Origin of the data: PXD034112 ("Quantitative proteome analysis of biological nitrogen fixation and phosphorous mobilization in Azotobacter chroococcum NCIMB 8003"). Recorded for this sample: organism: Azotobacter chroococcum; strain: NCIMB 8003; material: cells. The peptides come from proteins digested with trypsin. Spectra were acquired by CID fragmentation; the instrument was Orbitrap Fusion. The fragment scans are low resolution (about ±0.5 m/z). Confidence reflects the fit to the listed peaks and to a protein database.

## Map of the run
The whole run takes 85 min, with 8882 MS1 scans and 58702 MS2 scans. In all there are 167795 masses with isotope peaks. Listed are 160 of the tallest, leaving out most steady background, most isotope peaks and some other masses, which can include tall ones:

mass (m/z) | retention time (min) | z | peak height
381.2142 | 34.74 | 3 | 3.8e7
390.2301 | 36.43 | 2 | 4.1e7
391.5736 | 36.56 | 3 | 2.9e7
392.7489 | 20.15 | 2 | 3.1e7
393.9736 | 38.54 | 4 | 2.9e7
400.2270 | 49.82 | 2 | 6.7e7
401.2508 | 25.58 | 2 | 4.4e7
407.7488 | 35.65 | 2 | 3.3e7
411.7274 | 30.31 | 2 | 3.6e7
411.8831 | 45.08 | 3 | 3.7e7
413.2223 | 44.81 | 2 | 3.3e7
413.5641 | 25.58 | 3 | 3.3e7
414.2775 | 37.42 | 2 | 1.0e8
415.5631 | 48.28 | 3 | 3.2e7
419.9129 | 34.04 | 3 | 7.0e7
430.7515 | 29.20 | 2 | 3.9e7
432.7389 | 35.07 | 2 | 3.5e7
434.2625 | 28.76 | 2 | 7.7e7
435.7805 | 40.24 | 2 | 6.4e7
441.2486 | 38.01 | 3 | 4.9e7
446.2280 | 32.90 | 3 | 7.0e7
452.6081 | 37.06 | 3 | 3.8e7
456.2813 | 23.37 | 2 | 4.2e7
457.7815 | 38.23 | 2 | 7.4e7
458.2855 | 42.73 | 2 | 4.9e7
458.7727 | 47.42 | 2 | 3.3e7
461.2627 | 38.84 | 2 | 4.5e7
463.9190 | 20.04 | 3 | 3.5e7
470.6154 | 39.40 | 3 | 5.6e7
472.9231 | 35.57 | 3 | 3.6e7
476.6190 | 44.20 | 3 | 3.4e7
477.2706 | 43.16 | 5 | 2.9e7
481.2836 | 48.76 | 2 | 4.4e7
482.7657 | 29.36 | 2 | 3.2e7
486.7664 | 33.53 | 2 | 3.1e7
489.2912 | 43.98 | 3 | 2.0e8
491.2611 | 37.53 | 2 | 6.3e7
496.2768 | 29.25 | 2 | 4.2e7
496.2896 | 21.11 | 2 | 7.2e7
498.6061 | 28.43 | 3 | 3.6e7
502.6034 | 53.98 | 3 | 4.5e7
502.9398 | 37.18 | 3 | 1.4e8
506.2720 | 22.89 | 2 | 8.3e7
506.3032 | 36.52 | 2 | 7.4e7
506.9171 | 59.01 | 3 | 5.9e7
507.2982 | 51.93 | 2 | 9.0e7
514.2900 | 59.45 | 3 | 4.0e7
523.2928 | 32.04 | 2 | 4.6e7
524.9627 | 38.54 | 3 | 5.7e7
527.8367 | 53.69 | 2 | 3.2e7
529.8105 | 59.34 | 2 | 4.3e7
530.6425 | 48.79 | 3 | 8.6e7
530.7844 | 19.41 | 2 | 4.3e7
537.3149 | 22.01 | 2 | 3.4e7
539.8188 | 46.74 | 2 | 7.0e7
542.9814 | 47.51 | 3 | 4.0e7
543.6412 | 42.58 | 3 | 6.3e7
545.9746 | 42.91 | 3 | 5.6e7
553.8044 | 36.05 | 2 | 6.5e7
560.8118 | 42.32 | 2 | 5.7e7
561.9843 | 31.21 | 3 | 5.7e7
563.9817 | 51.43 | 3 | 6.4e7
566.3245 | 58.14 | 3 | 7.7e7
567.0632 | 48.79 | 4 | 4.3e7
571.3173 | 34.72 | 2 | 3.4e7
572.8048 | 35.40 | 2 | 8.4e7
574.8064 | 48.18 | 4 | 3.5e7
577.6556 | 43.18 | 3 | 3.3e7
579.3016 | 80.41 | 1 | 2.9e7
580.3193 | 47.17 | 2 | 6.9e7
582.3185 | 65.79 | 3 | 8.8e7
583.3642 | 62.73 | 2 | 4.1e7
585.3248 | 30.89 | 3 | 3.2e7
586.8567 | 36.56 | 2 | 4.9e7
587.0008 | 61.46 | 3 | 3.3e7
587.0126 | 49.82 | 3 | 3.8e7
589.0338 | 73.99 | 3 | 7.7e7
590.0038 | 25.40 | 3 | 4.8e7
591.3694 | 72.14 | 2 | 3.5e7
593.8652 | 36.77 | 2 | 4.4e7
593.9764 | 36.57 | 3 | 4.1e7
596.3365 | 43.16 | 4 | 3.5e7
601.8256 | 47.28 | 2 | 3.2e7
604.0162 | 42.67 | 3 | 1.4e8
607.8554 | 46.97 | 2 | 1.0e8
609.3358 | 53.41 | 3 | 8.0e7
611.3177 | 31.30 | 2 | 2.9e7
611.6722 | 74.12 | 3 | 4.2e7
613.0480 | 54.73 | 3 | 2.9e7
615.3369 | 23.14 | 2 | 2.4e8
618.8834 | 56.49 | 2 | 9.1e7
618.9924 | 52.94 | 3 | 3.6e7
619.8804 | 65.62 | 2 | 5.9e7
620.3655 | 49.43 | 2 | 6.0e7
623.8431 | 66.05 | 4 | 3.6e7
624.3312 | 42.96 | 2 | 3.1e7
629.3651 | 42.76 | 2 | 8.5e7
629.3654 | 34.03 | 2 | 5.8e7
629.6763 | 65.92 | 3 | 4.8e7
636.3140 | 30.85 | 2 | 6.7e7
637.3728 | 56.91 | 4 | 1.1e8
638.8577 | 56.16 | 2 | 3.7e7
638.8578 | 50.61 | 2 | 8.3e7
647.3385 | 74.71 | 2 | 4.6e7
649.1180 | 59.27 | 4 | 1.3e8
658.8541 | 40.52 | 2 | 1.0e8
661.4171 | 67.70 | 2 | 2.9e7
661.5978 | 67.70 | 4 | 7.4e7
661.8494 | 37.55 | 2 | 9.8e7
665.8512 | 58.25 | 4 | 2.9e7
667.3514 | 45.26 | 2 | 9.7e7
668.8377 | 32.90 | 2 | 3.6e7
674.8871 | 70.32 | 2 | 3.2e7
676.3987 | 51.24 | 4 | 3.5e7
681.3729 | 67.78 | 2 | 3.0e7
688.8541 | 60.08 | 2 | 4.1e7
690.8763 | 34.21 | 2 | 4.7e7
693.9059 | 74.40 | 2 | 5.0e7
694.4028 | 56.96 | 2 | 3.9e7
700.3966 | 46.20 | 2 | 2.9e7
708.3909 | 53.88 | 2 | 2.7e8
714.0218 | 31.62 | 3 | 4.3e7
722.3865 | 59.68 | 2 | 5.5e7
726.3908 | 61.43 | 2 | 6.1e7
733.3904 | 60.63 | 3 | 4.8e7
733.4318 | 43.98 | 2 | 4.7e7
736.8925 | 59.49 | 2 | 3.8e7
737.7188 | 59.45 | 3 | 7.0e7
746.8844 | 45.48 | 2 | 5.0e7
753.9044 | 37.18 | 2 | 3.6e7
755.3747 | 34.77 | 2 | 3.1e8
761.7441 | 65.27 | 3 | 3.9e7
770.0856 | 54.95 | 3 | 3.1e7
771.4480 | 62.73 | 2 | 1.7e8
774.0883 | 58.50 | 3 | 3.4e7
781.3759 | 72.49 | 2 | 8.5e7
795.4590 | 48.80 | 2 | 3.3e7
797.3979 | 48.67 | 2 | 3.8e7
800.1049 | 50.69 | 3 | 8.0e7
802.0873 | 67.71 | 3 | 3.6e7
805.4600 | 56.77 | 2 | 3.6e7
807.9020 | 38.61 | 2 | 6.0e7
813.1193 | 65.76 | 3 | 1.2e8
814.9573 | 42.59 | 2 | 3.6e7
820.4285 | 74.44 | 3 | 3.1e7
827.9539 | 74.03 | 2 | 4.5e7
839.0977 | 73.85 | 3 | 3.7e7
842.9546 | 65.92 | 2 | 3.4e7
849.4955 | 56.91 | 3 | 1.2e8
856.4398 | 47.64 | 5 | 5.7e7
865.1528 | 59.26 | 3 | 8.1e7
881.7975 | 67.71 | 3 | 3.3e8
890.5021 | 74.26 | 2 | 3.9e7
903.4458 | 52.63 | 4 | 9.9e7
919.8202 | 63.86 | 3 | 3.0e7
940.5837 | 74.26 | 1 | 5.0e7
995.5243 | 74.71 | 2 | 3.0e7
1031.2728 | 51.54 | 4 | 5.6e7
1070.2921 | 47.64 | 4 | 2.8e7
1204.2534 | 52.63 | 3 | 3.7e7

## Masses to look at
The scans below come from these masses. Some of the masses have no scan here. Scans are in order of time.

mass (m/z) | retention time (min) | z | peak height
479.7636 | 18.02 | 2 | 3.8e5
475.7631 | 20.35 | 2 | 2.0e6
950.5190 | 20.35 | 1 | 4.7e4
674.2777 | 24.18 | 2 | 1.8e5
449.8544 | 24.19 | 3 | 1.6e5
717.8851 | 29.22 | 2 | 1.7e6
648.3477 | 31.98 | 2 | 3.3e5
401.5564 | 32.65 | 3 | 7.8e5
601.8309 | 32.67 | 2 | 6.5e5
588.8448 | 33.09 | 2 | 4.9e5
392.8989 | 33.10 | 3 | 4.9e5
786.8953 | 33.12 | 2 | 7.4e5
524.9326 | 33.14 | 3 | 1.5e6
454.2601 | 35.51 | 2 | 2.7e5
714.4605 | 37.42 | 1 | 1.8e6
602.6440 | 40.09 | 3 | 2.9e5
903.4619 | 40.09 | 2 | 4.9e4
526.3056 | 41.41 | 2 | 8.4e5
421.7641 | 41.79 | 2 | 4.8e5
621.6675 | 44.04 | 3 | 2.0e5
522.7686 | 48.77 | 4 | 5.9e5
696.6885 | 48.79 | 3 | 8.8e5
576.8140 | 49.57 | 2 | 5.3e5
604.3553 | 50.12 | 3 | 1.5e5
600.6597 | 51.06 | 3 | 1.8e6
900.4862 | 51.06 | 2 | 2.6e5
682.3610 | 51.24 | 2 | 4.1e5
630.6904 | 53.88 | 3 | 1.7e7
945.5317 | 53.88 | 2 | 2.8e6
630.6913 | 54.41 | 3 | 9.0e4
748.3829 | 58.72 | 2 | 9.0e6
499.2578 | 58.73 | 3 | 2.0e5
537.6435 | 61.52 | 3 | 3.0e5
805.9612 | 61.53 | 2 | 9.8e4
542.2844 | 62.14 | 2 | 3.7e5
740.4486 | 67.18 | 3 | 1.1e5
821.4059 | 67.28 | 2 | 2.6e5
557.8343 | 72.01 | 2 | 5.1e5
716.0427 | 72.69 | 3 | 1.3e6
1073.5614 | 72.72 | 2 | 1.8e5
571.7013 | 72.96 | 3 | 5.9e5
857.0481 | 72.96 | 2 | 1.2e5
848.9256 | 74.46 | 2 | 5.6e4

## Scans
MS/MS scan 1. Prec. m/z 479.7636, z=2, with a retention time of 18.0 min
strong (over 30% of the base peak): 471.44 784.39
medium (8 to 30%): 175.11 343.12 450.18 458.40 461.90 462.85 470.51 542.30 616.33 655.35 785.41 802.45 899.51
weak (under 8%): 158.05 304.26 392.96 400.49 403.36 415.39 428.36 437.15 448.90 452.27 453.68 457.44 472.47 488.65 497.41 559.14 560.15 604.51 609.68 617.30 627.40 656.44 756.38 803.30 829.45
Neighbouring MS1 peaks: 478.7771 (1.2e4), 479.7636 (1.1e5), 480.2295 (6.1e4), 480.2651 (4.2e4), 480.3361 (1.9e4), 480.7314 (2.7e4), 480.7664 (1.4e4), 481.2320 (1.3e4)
Fragment annotation:
ion	m/z
y1	175.11
y2	304.26
y5	616.33
y7	802.45
b3	343.12
b5	542.30
b6	655.35
b7	784.39
y1-NH3	158.05
a6	627.40
a7	756.38
precursor-H2O^2	470.51
y5 M+1	617.30
b6 M+1	656.44
y7 M+1	803.30
Suggested sequence: RGEQALER
Conf.: near certain
Runners-up: none found

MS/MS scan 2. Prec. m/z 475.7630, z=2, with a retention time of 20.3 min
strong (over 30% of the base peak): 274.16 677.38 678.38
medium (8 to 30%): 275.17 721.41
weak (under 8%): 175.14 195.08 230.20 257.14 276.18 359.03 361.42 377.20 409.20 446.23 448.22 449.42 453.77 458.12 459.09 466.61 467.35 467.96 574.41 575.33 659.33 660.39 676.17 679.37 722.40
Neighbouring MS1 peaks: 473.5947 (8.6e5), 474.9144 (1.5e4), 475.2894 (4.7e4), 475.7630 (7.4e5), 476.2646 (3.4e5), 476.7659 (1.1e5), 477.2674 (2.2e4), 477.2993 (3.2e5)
Fragment annotation:
ion	m/z
y1	175.14
y2	274.16
y4	446.23
y5	574.41
y6	721.41
b2	230.20
b3	377.20
b6	677.38
y2-NH3	257.14
b6-H2O	659.33
b6-NH3	660.39
b6 M+1	678.38
y6 M+1	722.40
Suggested sequence: TQFKGDVR
Conf.: near certain
Runners-up: none found

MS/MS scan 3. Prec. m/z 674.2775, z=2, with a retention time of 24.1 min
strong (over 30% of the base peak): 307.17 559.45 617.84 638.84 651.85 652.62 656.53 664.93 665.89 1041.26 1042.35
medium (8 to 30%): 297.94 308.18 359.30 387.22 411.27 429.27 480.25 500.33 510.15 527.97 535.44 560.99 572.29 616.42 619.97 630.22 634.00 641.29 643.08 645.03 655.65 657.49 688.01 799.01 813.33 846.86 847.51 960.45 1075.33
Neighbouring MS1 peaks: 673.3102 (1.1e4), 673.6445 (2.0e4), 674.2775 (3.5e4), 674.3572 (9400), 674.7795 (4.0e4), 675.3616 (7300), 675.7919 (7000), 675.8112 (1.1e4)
Fragment annotation:
ion	m/z
y2	307.17
y4	535.44
y8^2	480.25
y10^2	617.84
b5	560.99
b7	813.33
b9	1041.26
precursor-H2O^2	664.93
Suggested sequence: LC(cam)DGDHDIDC(cam)K
Conf.: very likely
Runners-up: none found

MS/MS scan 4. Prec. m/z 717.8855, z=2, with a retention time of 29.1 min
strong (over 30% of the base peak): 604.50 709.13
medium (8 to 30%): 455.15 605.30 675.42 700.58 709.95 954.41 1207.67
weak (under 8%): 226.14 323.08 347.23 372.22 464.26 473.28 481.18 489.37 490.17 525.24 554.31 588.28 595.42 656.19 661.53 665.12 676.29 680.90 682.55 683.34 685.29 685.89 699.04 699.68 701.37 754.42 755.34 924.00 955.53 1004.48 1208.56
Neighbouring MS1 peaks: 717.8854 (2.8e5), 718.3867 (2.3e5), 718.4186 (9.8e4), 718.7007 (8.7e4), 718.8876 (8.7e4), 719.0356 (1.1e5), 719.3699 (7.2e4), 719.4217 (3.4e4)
Fragment annotation:
ion	m/z
y5	455.15
y8	754.42
y10	954.41
y13	1207.67
y13^2	604.50
b5	481.18
y3-H2O	323.08
b5-NH3	464.26
precursor-H2O^2	709.13
y10 M+1	955.53
y13 M+1	1208.56
Suggested sequence: QVPGVSIANNGGHGK
Conf.: very likely
Runners-up: none found

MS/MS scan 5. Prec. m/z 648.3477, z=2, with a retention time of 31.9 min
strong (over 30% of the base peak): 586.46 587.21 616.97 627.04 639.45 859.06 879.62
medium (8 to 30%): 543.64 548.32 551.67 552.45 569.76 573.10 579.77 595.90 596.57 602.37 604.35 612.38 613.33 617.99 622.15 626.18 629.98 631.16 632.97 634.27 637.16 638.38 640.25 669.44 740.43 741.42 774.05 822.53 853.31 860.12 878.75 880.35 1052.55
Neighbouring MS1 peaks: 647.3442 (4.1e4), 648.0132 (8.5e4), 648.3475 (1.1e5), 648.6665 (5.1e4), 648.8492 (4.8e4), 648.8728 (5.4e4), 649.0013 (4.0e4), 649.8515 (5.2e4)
Fragment annotation:
ion	m/z
y5	612.38
y6	669.44
y7	740.43
y8	853.31
y10^2	548.32
precursor-H2O^2	639.45
y7 M+1	741.42
Suggested sequence: EALELAGHSNVR
Conf.: very likely
Runners-up: none found

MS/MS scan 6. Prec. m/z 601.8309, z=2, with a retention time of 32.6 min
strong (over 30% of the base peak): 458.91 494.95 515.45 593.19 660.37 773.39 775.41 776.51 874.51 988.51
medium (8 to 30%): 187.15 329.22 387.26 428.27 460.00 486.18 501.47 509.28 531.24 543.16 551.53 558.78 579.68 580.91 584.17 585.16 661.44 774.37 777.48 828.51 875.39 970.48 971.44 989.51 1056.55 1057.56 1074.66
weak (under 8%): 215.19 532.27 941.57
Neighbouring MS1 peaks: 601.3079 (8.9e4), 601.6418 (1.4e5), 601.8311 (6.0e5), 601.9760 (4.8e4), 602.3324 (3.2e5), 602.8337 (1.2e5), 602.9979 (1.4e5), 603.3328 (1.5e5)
Fragment annotation:
ion	m/z
y4	531.24
y5	660.37
y6	775.41
y7	874.51
y8	988.51
y8^2	494.95
y9^2	551.53
b2	215.19
b3	329.22
b4	428.27
b5	543.16
b7	828.51
b8	941.57
b9	1056.55
y8-H2O	970.48
y8-NH3	971.44
a2	187.15
precursor-H2O^2	593.19
y4 M+1	532.27
y5 M+1	661.44
y6 M+1	776.51
y7 M+1	875.39
y8 M+1	989.51
b9 M+1	1057.56
Suggested sequence: TLNVDERLDK
Conf.: near certain
Runners-up: none found

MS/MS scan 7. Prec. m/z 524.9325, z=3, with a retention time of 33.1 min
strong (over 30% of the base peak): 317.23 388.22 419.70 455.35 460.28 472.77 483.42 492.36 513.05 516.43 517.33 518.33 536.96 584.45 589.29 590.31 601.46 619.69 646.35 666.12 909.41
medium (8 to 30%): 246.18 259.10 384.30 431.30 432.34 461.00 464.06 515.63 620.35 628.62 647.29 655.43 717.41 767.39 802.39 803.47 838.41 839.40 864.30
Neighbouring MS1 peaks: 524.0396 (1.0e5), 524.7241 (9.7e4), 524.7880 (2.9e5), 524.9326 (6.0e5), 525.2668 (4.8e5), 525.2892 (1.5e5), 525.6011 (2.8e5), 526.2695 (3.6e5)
Fragment annotation:
ion	m/z
y2	246.18
y3	317.23
y4	388.22
y5	517.33
y5^2	259.10
y6	646.35
y7	717.41
y9^2	472.77
y10^2	536.96
y11^2	601.46
y12^2	666.12
b6-H2O	767.39
b7-H2O	838.41
b12-H2O^2	655.43
y9-H2O^2 or b8^2	464.06
y6 M+1	647.29
Suggested sequence: ELEEQRAAEEAAAR
Conf.: near certain
Runners-up: none found

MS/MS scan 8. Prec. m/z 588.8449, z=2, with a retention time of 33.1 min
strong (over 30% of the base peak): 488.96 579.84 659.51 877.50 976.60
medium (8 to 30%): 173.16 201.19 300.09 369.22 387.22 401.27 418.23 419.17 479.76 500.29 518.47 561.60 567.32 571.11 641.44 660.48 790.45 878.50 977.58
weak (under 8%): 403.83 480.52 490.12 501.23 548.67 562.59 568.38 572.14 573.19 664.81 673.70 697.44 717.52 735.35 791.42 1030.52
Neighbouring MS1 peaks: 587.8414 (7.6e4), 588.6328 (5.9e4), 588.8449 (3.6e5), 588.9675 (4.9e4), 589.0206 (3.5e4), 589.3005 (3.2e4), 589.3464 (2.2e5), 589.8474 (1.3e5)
Fragment annotation:
ion	m/z
y6	659.51
y7	790.45
y8	877.50
y9	976.60
y9^2	488.96
b2	201.19
b3	300.09
b4	387.22
b10	1030.52
y6-H2O	641.44
y9-H2O^2	479.76
b4-H2O	369.22
b5-H2O	500.29
a2	173.16
precursor-H2O^2	579.84
b5-H2O M+1	501.23
y6 M+1	660.48
y7 M+1	791.42
y8 M+1	878.50
y9 M+1	977.58
Suggested sequence: TVVSMPSSKLK
Conf.: near certain
Runners-up: none found

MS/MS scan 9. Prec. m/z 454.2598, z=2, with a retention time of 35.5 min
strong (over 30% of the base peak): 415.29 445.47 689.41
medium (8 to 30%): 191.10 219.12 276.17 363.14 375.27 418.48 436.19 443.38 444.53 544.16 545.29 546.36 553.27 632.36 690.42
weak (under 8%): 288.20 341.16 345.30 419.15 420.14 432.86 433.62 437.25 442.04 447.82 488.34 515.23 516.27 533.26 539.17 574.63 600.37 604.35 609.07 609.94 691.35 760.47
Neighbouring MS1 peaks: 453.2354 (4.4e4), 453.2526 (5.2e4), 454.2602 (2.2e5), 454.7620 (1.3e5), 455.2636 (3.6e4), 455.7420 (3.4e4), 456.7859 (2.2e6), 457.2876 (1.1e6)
Fragment annotation:
ion	m/z
y3	375.27
y4	488.34
y5	545.29
y7	689.41
y8	760.47
b2	219.12
b4	363.14
b6	533.26
b6-H2O	515.23
a2	191.10
a7	604.35
b3 or y2	276.17
y6 or b7	632.36
precursor-H2O^2	445.47
y5 M+1	546.36
y7 M+1	690.42
Suggested sequence: FAGSGIVTR
Conf.: near certain
Runners-up: none found

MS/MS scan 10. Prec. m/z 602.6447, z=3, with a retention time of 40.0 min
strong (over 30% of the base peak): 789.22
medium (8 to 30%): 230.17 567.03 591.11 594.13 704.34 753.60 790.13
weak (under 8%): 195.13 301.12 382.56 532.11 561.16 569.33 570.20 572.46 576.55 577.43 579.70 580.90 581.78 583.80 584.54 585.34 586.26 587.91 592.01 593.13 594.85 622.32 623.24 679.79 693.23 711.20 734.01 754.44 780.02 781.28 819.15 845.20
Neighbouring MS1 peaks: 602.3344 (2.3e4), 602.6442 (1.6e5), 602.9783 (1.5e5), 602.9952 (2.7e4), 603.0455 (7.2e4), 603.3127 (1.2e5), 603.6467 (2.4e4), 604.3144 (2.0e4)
Fragment annotation:
ion	m/z
y12^2	704.34
y13^2	753.60
y14^2	789.22
b2	230.17
b3	301.12
Suggested sequence: TQAVNSANSQFFINHK
Conf.: toss-up
Runners-up: none found

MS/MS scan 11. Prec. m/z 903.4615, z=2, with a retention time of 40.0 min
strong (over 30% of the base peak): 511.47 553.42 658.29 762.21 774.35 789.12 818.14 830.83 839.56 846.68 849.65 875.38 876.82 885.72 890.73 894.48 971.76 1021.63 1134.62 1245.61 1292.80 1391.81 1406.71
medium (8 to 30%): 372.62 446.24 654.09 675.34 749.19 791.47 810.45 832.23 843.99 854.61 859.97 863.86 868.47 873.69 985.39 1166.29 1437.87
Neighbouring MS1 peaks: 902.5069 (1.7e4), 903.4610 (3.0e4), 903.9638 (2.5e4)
Fragment annotation:
ion	m/z
y4	511.47
y5	658.29
y9	1134.62
y11	1292.80
y12	1406.71
y14^2	789.12
b9	873.69
y15-H2O^2	843.99
precursor-H2O^2	894.48
Suggested sequence: TQAVNSANSQFFINHK
Conf.: near certain
Runners-up: none found

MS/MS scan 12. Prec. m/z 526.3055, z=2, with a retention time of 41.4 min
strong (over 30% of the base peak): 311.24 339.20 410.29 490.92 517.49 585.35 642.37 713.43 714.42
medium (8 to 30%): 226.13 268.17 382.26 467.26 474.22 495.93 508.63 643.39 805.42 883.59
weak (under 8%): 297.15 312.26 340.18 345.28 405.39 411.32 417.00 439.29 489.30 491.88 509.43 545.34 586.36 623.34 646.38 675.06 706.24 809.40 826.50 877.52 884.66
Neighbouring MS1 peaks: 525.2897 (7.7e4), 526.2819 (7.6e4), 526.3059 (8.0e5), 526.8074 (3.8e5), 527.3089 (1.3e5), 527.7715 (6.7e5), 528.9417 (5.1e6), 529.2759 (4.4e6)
Fragment annotation:
ion	m/z
y5	585.35
y6	642.37
y7	713.43
y8	826.50
y9	883.59
y10^2	490.92
b3	226.13
b4	339.20
b5	410.29
b6	467.26
b10	877.52
y8-NH3	809.40
a4	311.24
a5	382.26
a6	439.29
precursor-H2O^2	517.49
b5 M+1	411.32
y5 M+1	586.36
y6 M+1	643.39
y7 M+1	714.42
y9 M+1	884.66
Suggested sequence: APGLAGPALER
Conf.: near certain
Runners-up: none found

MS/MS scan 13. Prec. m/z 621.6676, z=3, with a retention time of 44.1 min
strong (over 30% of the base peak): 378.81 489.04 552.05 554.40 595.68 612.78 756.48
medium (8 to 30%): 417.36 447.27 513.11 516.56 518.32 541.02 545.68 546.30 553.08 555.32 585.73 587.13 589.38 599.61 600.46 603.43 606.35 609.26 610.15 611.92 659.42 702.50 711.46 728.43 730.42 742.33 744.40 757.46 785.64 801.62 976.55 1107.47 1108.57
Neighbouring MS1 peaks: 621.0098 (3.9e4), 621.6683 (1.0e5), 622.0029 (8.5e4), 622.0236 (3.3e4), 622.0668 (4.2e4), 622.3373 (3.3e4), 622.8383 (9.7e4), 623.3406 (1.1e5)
Fragment annotation:
ion	m/z
y4	447.27
y5	546.30
y6	659.42
y7	756.48
y7^2	378.81
b10	976.55
b10^2	489.04
b11	1107.47
b11^2	554.40
b15^2	744.40
y7 M+1	757.46
b11 M+1	1108.57
Suggested sequence: VQQGHAGANLMPLVASNR
Conf.: very likely
Runners-up: none found

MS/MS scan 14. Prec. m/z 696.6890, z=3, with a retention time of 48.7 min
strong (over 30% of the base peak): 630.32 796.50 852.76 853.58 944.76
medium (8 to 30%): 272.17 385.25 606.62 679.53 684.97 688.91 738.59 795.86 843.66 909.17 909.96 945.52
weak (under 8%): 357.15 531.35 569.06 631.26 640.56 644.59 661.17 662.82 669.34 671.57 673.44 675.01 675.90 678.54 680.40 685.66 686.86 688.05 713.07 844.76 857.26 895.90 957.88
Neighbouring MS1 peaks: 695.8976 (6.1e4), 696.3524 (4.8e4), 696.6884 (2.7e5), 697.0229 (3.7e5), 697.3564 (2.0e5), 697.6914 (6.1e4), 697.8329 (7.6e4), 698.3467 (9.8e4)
Fragment annotation:
ion	m/z
y4	531.35
y11^2	688.05
y12^2	738.59
y13^2	795.86
y14^2	852.76
y15^2	909.17
y15^3	606.62
y16^2	944.76
b3	272.17
b4	385.25
y14-H2O^2	843.66
y10^2 or y16^3	630.32
Suggested sequence: AEAILDTDHYGLEEVKER
Conf.: near certain
Runners-up: none found

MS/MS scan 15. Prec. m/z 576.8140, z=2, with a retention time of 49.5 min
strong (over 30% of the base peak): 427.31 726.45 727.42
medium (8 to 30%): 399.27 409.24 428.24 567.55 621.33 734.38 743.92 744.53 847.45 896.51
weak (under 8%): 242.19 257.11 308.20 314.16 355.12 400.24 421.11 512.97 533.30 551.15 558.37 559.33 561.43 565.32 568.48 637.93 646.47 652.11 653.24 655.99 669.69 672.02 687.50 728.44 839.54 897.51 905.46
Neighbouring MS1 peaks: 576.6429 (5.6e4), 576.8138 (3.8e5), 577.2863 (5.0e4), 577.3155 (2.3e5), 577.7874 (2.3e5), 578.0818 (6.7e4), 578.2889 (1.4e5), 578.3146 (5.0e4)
Fragment annotation:
ion	m/z
y4	558.37
y6	726.45
y7	839.54
y8	896.51
y10^2	512.97
b4	257.11
b5	314.16
b6	427.31
b10	905.46
b6-H2O	409.24
a6	399.27
b6 M+1	428.24
y6 M+1	727.42
y8 M+1	897.51
Suggested sequence: AGGAGIPAFYTK
Conf.: near certain
Runners-up: none found

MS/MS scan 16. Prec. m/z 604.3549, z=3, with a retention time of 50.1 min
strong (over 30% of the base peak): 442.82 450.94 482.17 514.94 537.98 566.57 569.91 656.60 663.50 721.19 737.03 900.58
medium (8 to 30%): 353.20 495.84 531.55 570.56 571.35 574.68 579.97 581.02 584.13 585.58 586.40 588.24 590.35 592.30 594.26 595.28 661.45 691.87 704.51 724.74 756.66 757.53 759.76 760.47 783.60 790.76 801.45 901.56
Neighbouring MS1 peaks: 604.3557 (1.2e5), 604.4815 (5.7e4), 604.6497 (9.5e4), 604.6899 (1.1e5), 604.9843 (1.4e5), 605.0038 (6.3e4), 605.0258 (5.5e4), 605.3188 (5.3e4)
Fragment annotation:
ion	m/z
y6	588.24
y10	900.58
y10^2	450.94
y11^2	514.94
y14^2	656.60
y15^2	721.19
y16^2	756.66
y17^3	537.98
b8	783.60
b4-H2O	353.20
b5-H2O	482.17
b6-H2O	595.28
b10-H2O^2	495.84
y12^2 or y6-NH3	571.35
y10 M+1	901.56
Suggested sequence: EAVAELGLKPGASASAVIK
Conf.: very likely
Runners-up: none found

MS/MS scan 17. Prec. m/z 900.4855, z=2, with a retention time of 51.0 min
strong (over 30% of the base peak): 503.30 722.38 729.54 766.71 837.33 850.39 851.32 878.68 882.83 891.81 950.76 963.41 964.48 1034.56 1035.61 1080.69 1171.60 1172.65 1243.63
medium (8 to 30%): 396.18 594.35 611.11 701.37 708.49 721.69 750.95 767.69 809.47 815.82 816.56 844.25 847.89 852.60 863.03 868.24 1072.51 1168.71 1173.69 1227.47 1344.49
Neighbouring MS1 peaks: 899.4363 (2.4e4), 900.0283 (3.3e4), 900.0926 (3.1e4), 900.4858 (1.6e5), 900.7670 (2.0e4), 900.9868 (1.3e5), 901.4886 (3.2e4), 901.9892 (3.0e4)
Fragment annotation:
ion	m/z
y5	503.30
y8	850.39
y9	963.41
y10	1034.56
y11	1171.60
y14^2	701.37
y15^2	729.54
y17^2	815.82
y18^2	844.25
b10	837.33
b8-H2O	611.11
a10	809.47
y7 or b16^2	721.69
precursor-H2O^2	891.81
y8 M+1	851.32
y9 M+1	964.48
y11 M+1	1172.65
Suggested sequence: IGTAGGTAHALEFAGSAIR
Conf.: near certain
Runners-up: none found

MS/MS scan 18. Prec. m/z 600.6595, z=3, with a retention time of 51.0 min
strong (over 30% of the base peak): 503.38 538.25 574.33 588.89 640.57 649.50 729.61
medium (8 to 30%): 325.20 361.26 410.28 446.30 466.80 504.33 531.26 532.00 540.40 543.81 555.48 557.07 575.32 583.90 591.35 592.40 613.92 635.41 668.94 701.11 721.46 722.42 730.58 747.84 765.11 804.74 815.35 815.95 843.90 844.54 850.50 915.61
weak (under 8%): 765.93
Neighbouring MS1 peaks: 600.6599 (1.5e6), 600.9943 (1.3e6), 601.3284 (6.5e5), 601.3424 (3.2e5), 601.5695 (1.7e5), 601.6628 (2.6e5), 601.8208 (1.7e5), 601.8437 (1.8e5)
The same neutral mass as scan 17, in a different charge state and at about the same time. Shared peaks include scan 17's y5, y8, y14^2, y15^2, y17^2 and y18^2.
Fragment annotation:
ion	m/z
y4	446.30
y5	503.38
y6	574.33
y7	721.46
y7^2	361.26
y8	850.50
y14^2	701.11
y15^2	729.61
y16^2	765.11
y17^2	815.35
y18^2	843.90
b13^2	613.92
b14^2	649.50
b4-H2O	325.20
b10-H2O^2	410.28
b11-H2O^2	466.80
b14-H2O^2	640.57
b15-H2O^2	668.94
b12^2 or b7-H2O	540.40
y5 M+1	504.33
y6 M+1	575.32
y7 M+1	722.42
Suggested sequence: IGTAGGTAHALEFAGSAIR
Conf.: near certain
Runners-up: none found

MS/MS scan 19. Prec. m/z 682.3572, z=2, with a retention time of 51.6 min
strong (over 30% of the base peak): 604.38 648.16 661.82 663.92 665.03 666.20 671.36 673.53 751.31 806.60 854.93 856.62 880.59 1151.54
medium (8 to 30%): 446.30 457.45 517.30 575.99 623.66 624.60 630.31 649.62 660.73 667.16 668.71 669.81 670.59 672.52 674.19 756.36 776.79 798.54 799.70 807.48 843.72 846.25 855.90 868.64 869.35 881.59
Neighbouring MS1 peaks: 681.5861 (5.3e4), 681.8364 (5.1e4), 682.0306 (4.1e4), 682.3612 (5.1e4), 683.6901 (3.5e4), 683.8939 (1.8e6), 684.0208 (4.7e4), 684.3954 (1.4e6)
Fragment annotation:
ion	m/z
y4	446.30
y5	517.30
y6	604.38
y7	751.31
y8	880.59
y11	1151.54
precursor-H2O^2	673.53
precursor-NH3^2	674.19
y8 M+1	881.59
Suggested sequence: LVGDVEFSAAAER
Conf.: very likely
Runners-up: none found

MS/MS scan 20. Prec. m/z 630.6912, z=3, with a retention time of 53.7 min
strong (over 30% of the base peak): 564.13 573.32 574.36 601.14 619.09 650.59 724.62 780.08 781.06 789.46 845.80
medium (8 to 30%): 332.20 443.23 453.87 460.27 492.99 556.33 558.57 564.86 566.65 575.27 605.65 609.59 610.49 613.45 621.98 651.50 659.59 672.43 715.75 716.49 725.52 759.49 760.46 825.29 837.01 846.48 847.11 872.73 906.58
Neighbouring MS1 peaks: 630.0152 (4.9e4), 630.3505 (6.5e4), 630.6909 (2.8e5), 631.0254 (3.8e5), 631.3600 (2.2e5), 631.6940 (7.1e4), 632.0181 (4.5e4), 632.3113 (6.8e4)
Fragment annotation:
ion	m/z
y3	332.20
y4	460.27
y5	573.32
y6	672.43
y7	759.49
y8	906.58
y8^2	453.87
y13^2	724.62
y15^2	845.80
y15^3	564.13
b4	443.23
b9^2	492.99
b10^2	566.65
b12^2	659.59
b14^2	780.08
b16^2	872.73
y5-NH3	556.33
b12-H2O^2	650.59
y5 M+1	574.36
Suggested sequence: SLIEGQKVEFSVIQGQK
Conf.: near certain
Runners-up: none found

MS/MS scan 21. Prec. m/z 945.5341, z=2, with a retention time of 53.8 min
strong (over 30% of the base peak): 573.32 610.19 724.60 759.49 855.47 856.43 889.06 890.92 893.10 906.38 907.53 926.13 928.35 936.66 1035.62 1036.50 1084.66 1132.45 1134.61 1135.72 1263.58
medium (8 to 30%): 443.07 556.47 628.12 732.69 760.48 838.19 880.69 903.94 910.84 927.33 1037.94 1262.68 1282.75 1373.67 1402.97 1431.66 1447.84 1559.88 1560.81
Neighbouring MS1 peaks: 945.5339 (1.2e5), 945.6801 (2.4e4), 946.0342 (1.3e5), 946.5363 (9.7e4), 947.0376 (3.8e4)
Same neutral mass as scan 20, in a different charge state and at about the same time. Shared peaks include that scan's y5, y7, y8 and y13^2.
Fragment annotation:
ion	m/z
y5	573.32
y7	759.49
y8	906.38
y9	1035.62
y10	1134.61
y11	1262.68
y13	1447.84
y13^2	724.60
b6	628.12
b8	855.47
y12-NH3	1373.67
y14-NH3	1559.88
b4 or y4-NH3	443.07
b6-H2O or b11^2	610.19
precursor-H2O^2	936.66
y7 M+1	760.48
y8 M+1	907.53
y9 M+1	1036.50
y10 M+1	1135.72
y14-NH3 M+1	1560.81
Suggested sequence: SLIEGQKVEFSVIQGQK
Conf.: near certain
Runners-up: none found

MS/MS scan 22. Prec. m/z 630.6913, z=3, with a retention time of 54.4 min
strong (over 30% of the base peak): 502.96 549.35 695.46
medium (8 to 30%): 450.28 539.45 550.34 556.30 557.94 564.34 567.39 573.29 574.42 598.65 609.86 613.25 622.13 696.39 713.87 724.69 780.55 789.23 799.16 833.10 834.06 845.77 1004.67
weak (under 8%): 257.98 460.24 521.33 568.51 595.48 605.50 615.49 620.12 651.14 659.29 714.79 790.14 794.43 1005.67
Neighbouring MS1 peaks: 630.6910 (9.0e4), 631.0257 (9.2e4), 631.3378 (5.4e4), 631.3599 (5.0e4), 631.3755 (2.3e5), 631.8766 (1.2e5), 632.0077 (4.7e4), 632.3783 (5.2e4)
The same precursor as scan 20. Recurring here: scan 20's b12^2, y4, y5, y13^2, y15^2 and y15^3.
Fragment annotation:
ion	m/z
y4	460.24
y5	573.29
y12^2	695.46
y13^2	724.69
y14^2	789.23
y15^2	845.77
y15^3	564.34
b11^2	609.86
b12^2	659.29
y5-NH3	556.30
Suggested sequence: SLIEGQKVEFSVIQGQK
Conf.: near certain
Runners-up: none found

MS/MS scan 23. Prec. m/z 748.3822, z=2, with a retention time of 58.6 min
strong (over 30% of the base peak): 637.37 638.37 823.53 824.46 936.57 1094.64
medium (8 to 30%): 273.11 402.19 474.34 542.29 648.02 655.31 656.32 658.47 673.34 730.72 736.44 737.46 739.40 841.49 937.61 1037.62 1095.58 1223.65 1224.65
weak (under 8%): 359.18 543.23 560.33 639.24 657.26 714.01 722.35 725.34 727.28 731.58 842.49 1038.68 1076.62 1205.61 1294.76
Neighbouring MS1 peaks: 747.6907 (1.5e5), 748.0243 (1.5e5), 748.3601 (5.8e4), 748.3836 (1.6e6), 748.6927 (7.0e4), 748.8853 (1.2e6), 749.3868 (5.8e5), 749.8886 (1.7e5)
Fragment annotation:
ion	m/z
y3	359.18
y4	474.34
y5	637.37
y6	736.44
y7	823.53
y8	936.57
y9	1037.62
y10	1094.64
y11	1223.65
y12	1294.76
y12^2	648.02
b3	273.11
b4	402.19
b6	560.33
b7	673.34
y10-H2O	1076.62
y11-H2O	1205.61
b6-H2O	542.29
b7-H2O	655.31
b9-H2O	841.49
precursor-H2O^2	739.40
y6 M+1	737.46
y7 M+1	824.46
y8 M+1	937.61
y9 M+1	1038.68
y10 M+1	1095.58
y11 M+1	1224.65
Suggested sequence: NSAEGTLSVYDALR
Conf.: near certain
Runners-up: none found

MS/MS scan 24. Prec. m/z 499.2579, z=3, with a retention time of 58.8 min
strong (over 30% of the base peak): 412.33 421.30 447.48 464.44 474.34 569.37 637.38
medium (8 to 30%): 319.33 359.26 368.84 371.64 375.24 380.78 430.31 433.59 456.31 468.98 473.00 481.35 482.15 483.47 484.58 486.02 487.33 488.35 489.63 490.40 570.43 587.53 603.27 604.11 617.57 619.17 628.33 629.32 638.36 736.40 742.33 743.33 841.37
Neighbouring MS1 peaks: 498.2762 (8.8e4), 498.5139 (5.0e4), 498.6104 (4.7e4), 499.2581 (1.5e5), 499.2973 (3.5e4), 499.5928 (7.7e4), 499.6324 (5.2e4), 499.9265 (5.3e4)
The same neutral mass as scan 23, in a different charge state and at about the same time. Shared peaks include that scan's y3, y4, y5 and y6.
Fragment annotation:
ion	m/z
y3	359.26
y4	474.34
y5	637.38
y5^2	319.33
y6	736.40
y6^2	368.84
y7^2	412.33
y8^2	468.98
b8^2	380.78
b9^2	430.31
b11^2	569.37
y4-H2O	456.31
b9-H2O^2	421.30
y5 M+1	638.36
Suggested sequence: NSAEGTLSVYDALR
Conf.: very likely
Runners-up: none found

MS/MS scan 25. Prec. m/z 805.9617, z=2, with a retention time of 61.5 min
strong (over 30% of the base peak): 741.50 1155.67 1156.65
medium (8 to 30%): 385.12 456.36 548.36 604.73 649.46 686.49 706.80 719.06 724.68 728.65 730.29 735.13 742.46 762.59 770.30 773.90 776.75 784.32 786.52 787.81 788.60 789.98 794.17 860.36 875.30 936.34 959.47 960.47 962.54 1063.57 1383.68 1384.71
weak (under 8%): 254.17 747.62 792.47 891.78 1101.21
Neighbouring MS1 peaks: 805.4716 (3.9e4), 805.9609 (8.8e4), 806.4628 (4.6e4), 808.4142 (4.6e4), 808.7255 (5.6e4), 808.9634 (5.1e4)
Fragment annotation:
ion	m/z
y4	548.36
y5	649.46
y7	959.47
y9	1155.67
y11	1383.68
b4	456.36
b8	962.54
b9	1063.57
b12^2	719.06
y12-H2O^2	747.62
y9 M+1	1156.65
Suggested sequence: VKDLPVFYTPYIR
Conf.: near certain
Runners-up: none found

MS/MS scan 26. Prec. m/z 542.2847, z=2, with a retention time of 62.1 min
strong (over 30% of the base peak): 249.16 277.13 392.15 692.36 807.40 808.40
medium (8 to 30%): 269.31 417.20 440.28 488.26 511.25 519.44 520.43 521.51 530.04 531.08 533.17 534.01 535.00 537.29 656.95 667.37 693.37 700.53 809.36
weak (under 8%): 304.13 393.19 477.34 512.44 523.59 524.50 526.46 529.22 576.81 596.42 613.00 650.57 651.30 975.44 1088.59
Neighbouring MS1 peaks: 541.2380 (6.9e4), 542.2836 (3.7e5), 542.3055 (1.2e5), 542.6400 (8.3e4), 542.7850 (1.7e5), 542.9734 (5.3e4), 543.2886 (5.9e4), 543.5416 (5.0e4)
Fragment annotation:
ion	m/z
y2	304.13
y3	417.20
y4	488.26
y6	692.36
y7	807.40
b2	277.13
b3	392.15
b5	596.42
b6	667.37
a2	249.16
a4	511.25
precursor-H2O^2	533.17
b3 M+1	393.19
y6 M+1	693.37
y7 M+1	808.40
Suggested sequence: YLDFGALER
Conf.: near certain
Runners-up: none found

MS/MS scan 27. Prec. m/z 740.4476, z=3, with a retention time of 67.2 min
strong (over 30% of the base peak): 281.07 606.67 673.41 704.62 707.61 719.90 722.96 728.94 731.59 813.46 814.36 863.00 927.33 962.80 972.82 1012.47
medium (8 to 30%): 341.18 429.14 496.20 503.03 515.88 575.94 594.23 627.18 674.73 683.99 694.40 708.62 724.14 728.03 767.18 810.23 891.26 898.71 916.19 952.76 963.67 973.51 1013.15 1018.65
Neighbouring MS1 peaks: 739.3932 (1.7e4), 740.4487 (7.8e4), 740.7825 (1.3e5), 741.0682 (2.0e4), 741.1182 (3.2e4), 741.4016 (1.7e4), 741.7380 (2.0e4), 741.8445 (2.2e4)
Fragment annotation:
ion	m/z
y11^2	606.67
y15^2	813.46
y16^2	863.00
y16^3	575.94
y17^2	898.71
y18^2	927.33
y19^2	962.80
y20^2	1012.47
b7	594.23
b15^2	731.59
b16^2	767.18
b20^2	972.82
Suggested sequence: VPVAGAVIVTTPQDLALLDAKK
Conf.: very likely
Runners-up: none found

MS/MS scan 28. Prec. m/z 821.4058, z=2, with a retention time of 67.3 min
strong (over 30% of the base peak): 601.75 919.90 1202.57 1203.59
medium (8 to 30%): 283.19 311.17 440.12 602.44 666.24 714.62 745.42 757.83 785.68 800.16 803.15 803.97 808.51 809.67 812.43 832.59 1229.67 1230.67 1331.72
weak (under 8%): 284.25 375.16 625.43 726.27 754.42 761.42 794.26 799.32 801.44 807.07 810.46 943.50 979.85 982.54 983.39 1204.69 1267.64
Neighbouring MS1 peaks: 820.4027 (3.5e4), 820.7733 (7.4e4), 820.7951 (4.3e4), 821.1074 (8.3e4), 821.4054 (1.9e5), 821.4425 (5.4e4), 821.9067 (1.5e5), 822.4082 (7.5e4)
Fragment annotation:
ion	m/z
y3	375.16
y6	761.42
y7	832.59
y11	1202.57
y12	1331.72
y12^2	666.24
b2	311.17
b3	440.12
b11	1267.64
y8-H2O	943.50
a2	283.19
y11^2 or y5	601.75
precursor-H2O^2	812.43
y11 M+1	1203.59
Suggested sequence: YFEPGSEAC(cam)LLDIK
Conf.: very likely
Runners-up: none found

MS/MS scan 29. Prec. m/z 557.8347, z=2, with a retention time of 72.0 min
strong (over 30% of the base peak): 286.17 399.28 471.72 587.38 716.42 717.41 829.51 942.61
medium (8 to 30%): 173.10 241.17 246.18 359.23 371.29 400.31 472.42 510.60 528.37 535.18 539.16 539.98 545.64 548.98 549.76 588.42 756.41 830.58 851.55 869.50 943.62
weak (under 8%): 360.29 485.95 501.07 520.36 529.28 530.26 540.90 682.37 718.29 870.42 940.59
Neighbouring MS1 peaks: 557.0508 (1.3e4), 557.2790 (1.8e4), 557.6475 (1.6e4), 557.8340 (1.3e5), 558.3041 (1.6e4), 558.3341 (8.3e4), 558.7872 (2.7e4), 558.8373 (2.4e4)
Fragment annotation:
ion	m/z
y2	246.18
y3	359.23
y4	472.42
y5	587.38
y6	716.42
y7	829.51
y8	942.61
y8^2	471.72
b2	173.10
b3	286.17
b4	399.28
b5	528.37
b7	756.41
b8	869.50
b9	940.59
b8-H2O	851.55
a4	371.29
precursor-H2O^2	548.98
y3 M+1	360.29
b4 M+1	400.31
b5 M+1	529.28
y5 M+1	588.42
y6 M+1	717.41
y7 M+1	830.58
b8 M+1	870.42
y8 M+1	943.62
Suggested sequence: TALLEDLLAR
Conf.: near certain
Runners-up: none found

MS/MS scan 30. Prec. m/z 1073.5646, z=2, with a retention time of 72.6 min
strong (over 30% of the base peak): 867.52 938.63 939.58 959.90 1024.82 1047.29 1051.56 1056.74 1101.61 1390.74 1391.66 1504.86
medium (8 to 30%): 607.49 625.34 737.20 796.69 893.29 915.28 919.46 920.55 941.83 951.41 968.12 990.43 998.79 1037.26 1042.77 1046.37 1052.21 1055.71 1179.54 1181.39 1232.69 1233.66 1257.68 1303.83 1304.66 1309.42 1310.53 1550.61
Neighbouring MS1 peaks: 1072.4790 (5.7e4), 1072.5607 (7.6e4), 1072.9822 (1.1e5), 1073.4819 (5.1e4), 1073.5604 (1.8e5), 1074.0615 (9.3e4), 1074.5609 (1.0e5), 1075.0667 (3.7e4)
Fragment annotation:
ion	m/z
y8	867.52
y9	938.63
y10	1101.61
y11	1232.69
y12	1303.83
y13	1390.74
y18^2	959.90
b6-H2O	625.34
y9 M+1	939.58
y11 M+1	1233.66
y12 M+1	1304.66
y13 M+1	1391.66
Suggested sequence: IDETIALSAMYAANHLEGVK
Conf.: very likely
Runners-up: none found

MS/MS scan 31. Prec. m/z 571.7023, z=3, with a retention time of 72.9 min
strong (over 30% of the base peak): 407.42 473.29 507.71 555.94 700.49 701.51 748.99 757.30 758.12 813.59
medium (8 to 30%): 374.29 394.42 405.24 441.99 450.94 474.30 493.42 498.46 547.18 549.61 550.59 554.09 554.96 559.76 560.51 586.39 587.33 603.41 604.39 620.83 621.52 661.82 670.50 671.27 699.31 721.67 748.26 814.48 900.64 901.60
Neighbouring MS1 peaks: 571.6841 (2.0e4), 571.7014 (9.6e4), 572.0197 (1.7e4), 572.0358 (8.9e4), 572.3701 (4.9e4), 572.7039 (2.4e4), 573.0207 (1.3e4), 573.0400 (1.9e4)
Fragment annotation:
ion	m/z
y4	374.29
y5	473.29
y6	586.39
y8	813.59
y8^2	407.42
y11^2	555.94
b5	603.41
b7^2	394.42
b8	900.64
b8^2	450.94
b11^2	620.83
b12^2	670.50
b13^2	699.31
b8-H2O^2	441.99
b9-H2O^2 or y10-H2O^2	498.46
y10^2 or b9^2	507.71
y7 or b6	700.49
y5 M+1	474.30
b5 M+1	604.39
y8 M+1	814.48
b8 M+1	901.60
Suggested sequence: VVKLYPSILNLVGVAK
Conf.: near certain
Runners-up: none found

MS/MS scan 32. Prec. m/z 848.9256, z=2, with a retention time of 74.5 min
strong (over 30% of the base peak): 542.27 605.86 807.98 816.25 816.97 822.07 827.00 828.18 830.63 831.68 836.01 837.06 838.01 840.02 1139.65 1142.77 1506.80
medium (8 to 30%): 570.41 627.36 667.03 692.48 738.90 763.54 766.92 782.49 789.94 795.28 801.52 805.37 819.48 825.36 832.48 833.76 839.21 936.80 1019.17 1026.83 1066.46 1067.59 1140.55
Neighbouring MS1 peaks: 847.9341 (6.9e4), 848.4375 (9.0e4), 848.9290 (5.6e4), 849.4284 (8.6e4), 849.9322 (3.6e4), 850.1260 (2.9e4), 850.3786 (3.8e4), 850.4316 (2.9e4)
Fragment annotation:
ion	m/z
y7	692.48
y8	763.54
y16-H2O^2	782.49
precursor-H2O^2	840.02
Suggested sequence: DVGAAFEMLASNTVSGK
Conf.: toss-up
Runners-up: none found

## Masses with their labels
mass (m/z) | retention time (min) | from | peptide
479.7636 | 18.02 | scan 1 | RGEQALER
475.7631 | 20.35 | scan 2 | TQFKGDVR
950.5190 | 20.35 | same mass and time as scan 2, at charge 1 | TQFKGDVR
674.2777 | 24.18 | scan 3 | LC(cam)DGDHDIDC(cam)K
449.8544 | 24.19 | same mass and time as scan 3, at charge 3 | LC(cam)DGDHDIDC(cam)K
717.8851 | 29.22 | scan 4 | QVPGVSIANNGGHGK
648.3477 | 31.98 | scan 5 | EALELAGHSNVR
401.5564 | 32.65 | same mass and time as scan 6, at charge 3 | TLNVDERLDK
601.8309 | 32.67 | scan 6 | TLNVDERLDK
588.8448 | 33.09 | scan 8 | TVVSMPSSKLK
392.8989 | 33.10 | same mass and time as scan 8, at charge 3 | TVVSMPSSKLK
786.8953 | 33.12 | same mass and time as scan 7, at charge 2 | ELEEQRAAEEAAAR
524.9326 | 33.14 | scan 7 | ELEEQRAAEEAAAR
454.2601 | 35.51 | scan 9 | FAGSGIVTR
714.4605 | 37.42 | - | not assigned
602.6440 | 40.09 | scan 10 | TQAVNSANSQFFINHK (uncertain)
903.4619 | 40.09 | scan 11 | TQAVNSANSQFFINHK
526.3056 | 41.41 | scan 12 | APGLAGPALER
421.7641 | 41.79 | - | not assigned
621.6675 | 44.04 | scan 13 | VQQGHAGANLMPLVASNR
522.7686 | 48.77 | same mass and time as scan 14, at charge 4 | AEAILDTDHYGLEEVKER
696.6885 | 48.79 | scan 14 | AEAILDTDHYGLEEVKER
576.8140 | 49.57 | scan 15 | AGGAGIPAFYTK
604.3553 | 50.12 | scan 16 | EAVAELGLKPGASASAVIK
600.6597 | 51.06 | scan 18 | IGTAGGTAHALEFAGSAIR
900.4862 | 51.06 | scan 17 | IGTAGGTAHALEFAGSAIR
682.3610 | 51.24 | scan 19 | LVGDVEFSAAAER
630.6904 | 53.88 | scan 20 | SLIEGQKVEFSVIQGQK
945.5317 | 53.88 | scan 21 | SLIEGQKVEFSVIQGQK
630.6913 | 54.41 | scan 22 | SLIEGQKVEFSVIQGQK
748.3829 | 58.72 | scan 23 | NSAEGTLSVYDALR
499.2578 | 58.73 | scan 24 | NSAEGTLSVYDALR
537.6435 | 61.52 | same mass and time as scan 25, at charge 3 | VKDLPVFYTPYIR
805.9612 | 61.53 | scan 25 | VKDLPVFYTPYIR
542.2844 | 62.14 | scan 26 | YLDFGALER
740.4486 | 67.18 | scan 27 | VPVAGAVIVTTPQDLALLDAKK
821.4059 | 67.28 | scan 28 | YFEPGSEAC(cam)LLDIK
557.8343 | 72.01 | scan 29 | TALLEDLLAR
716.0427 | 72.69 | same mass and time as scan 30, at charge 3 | IDETIALSAMYAANHLEGVK
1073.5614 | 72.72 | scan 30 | IDETIALSAMYAANHLEGVK
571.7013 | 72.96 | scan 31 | VVKLYPSILNLVGVAK
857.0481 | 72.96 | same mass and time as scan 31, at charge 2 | VVKLYPSILNLVGVAK
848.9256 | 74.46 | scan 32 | DVGAAFEMLASNTVSGK (uncertain)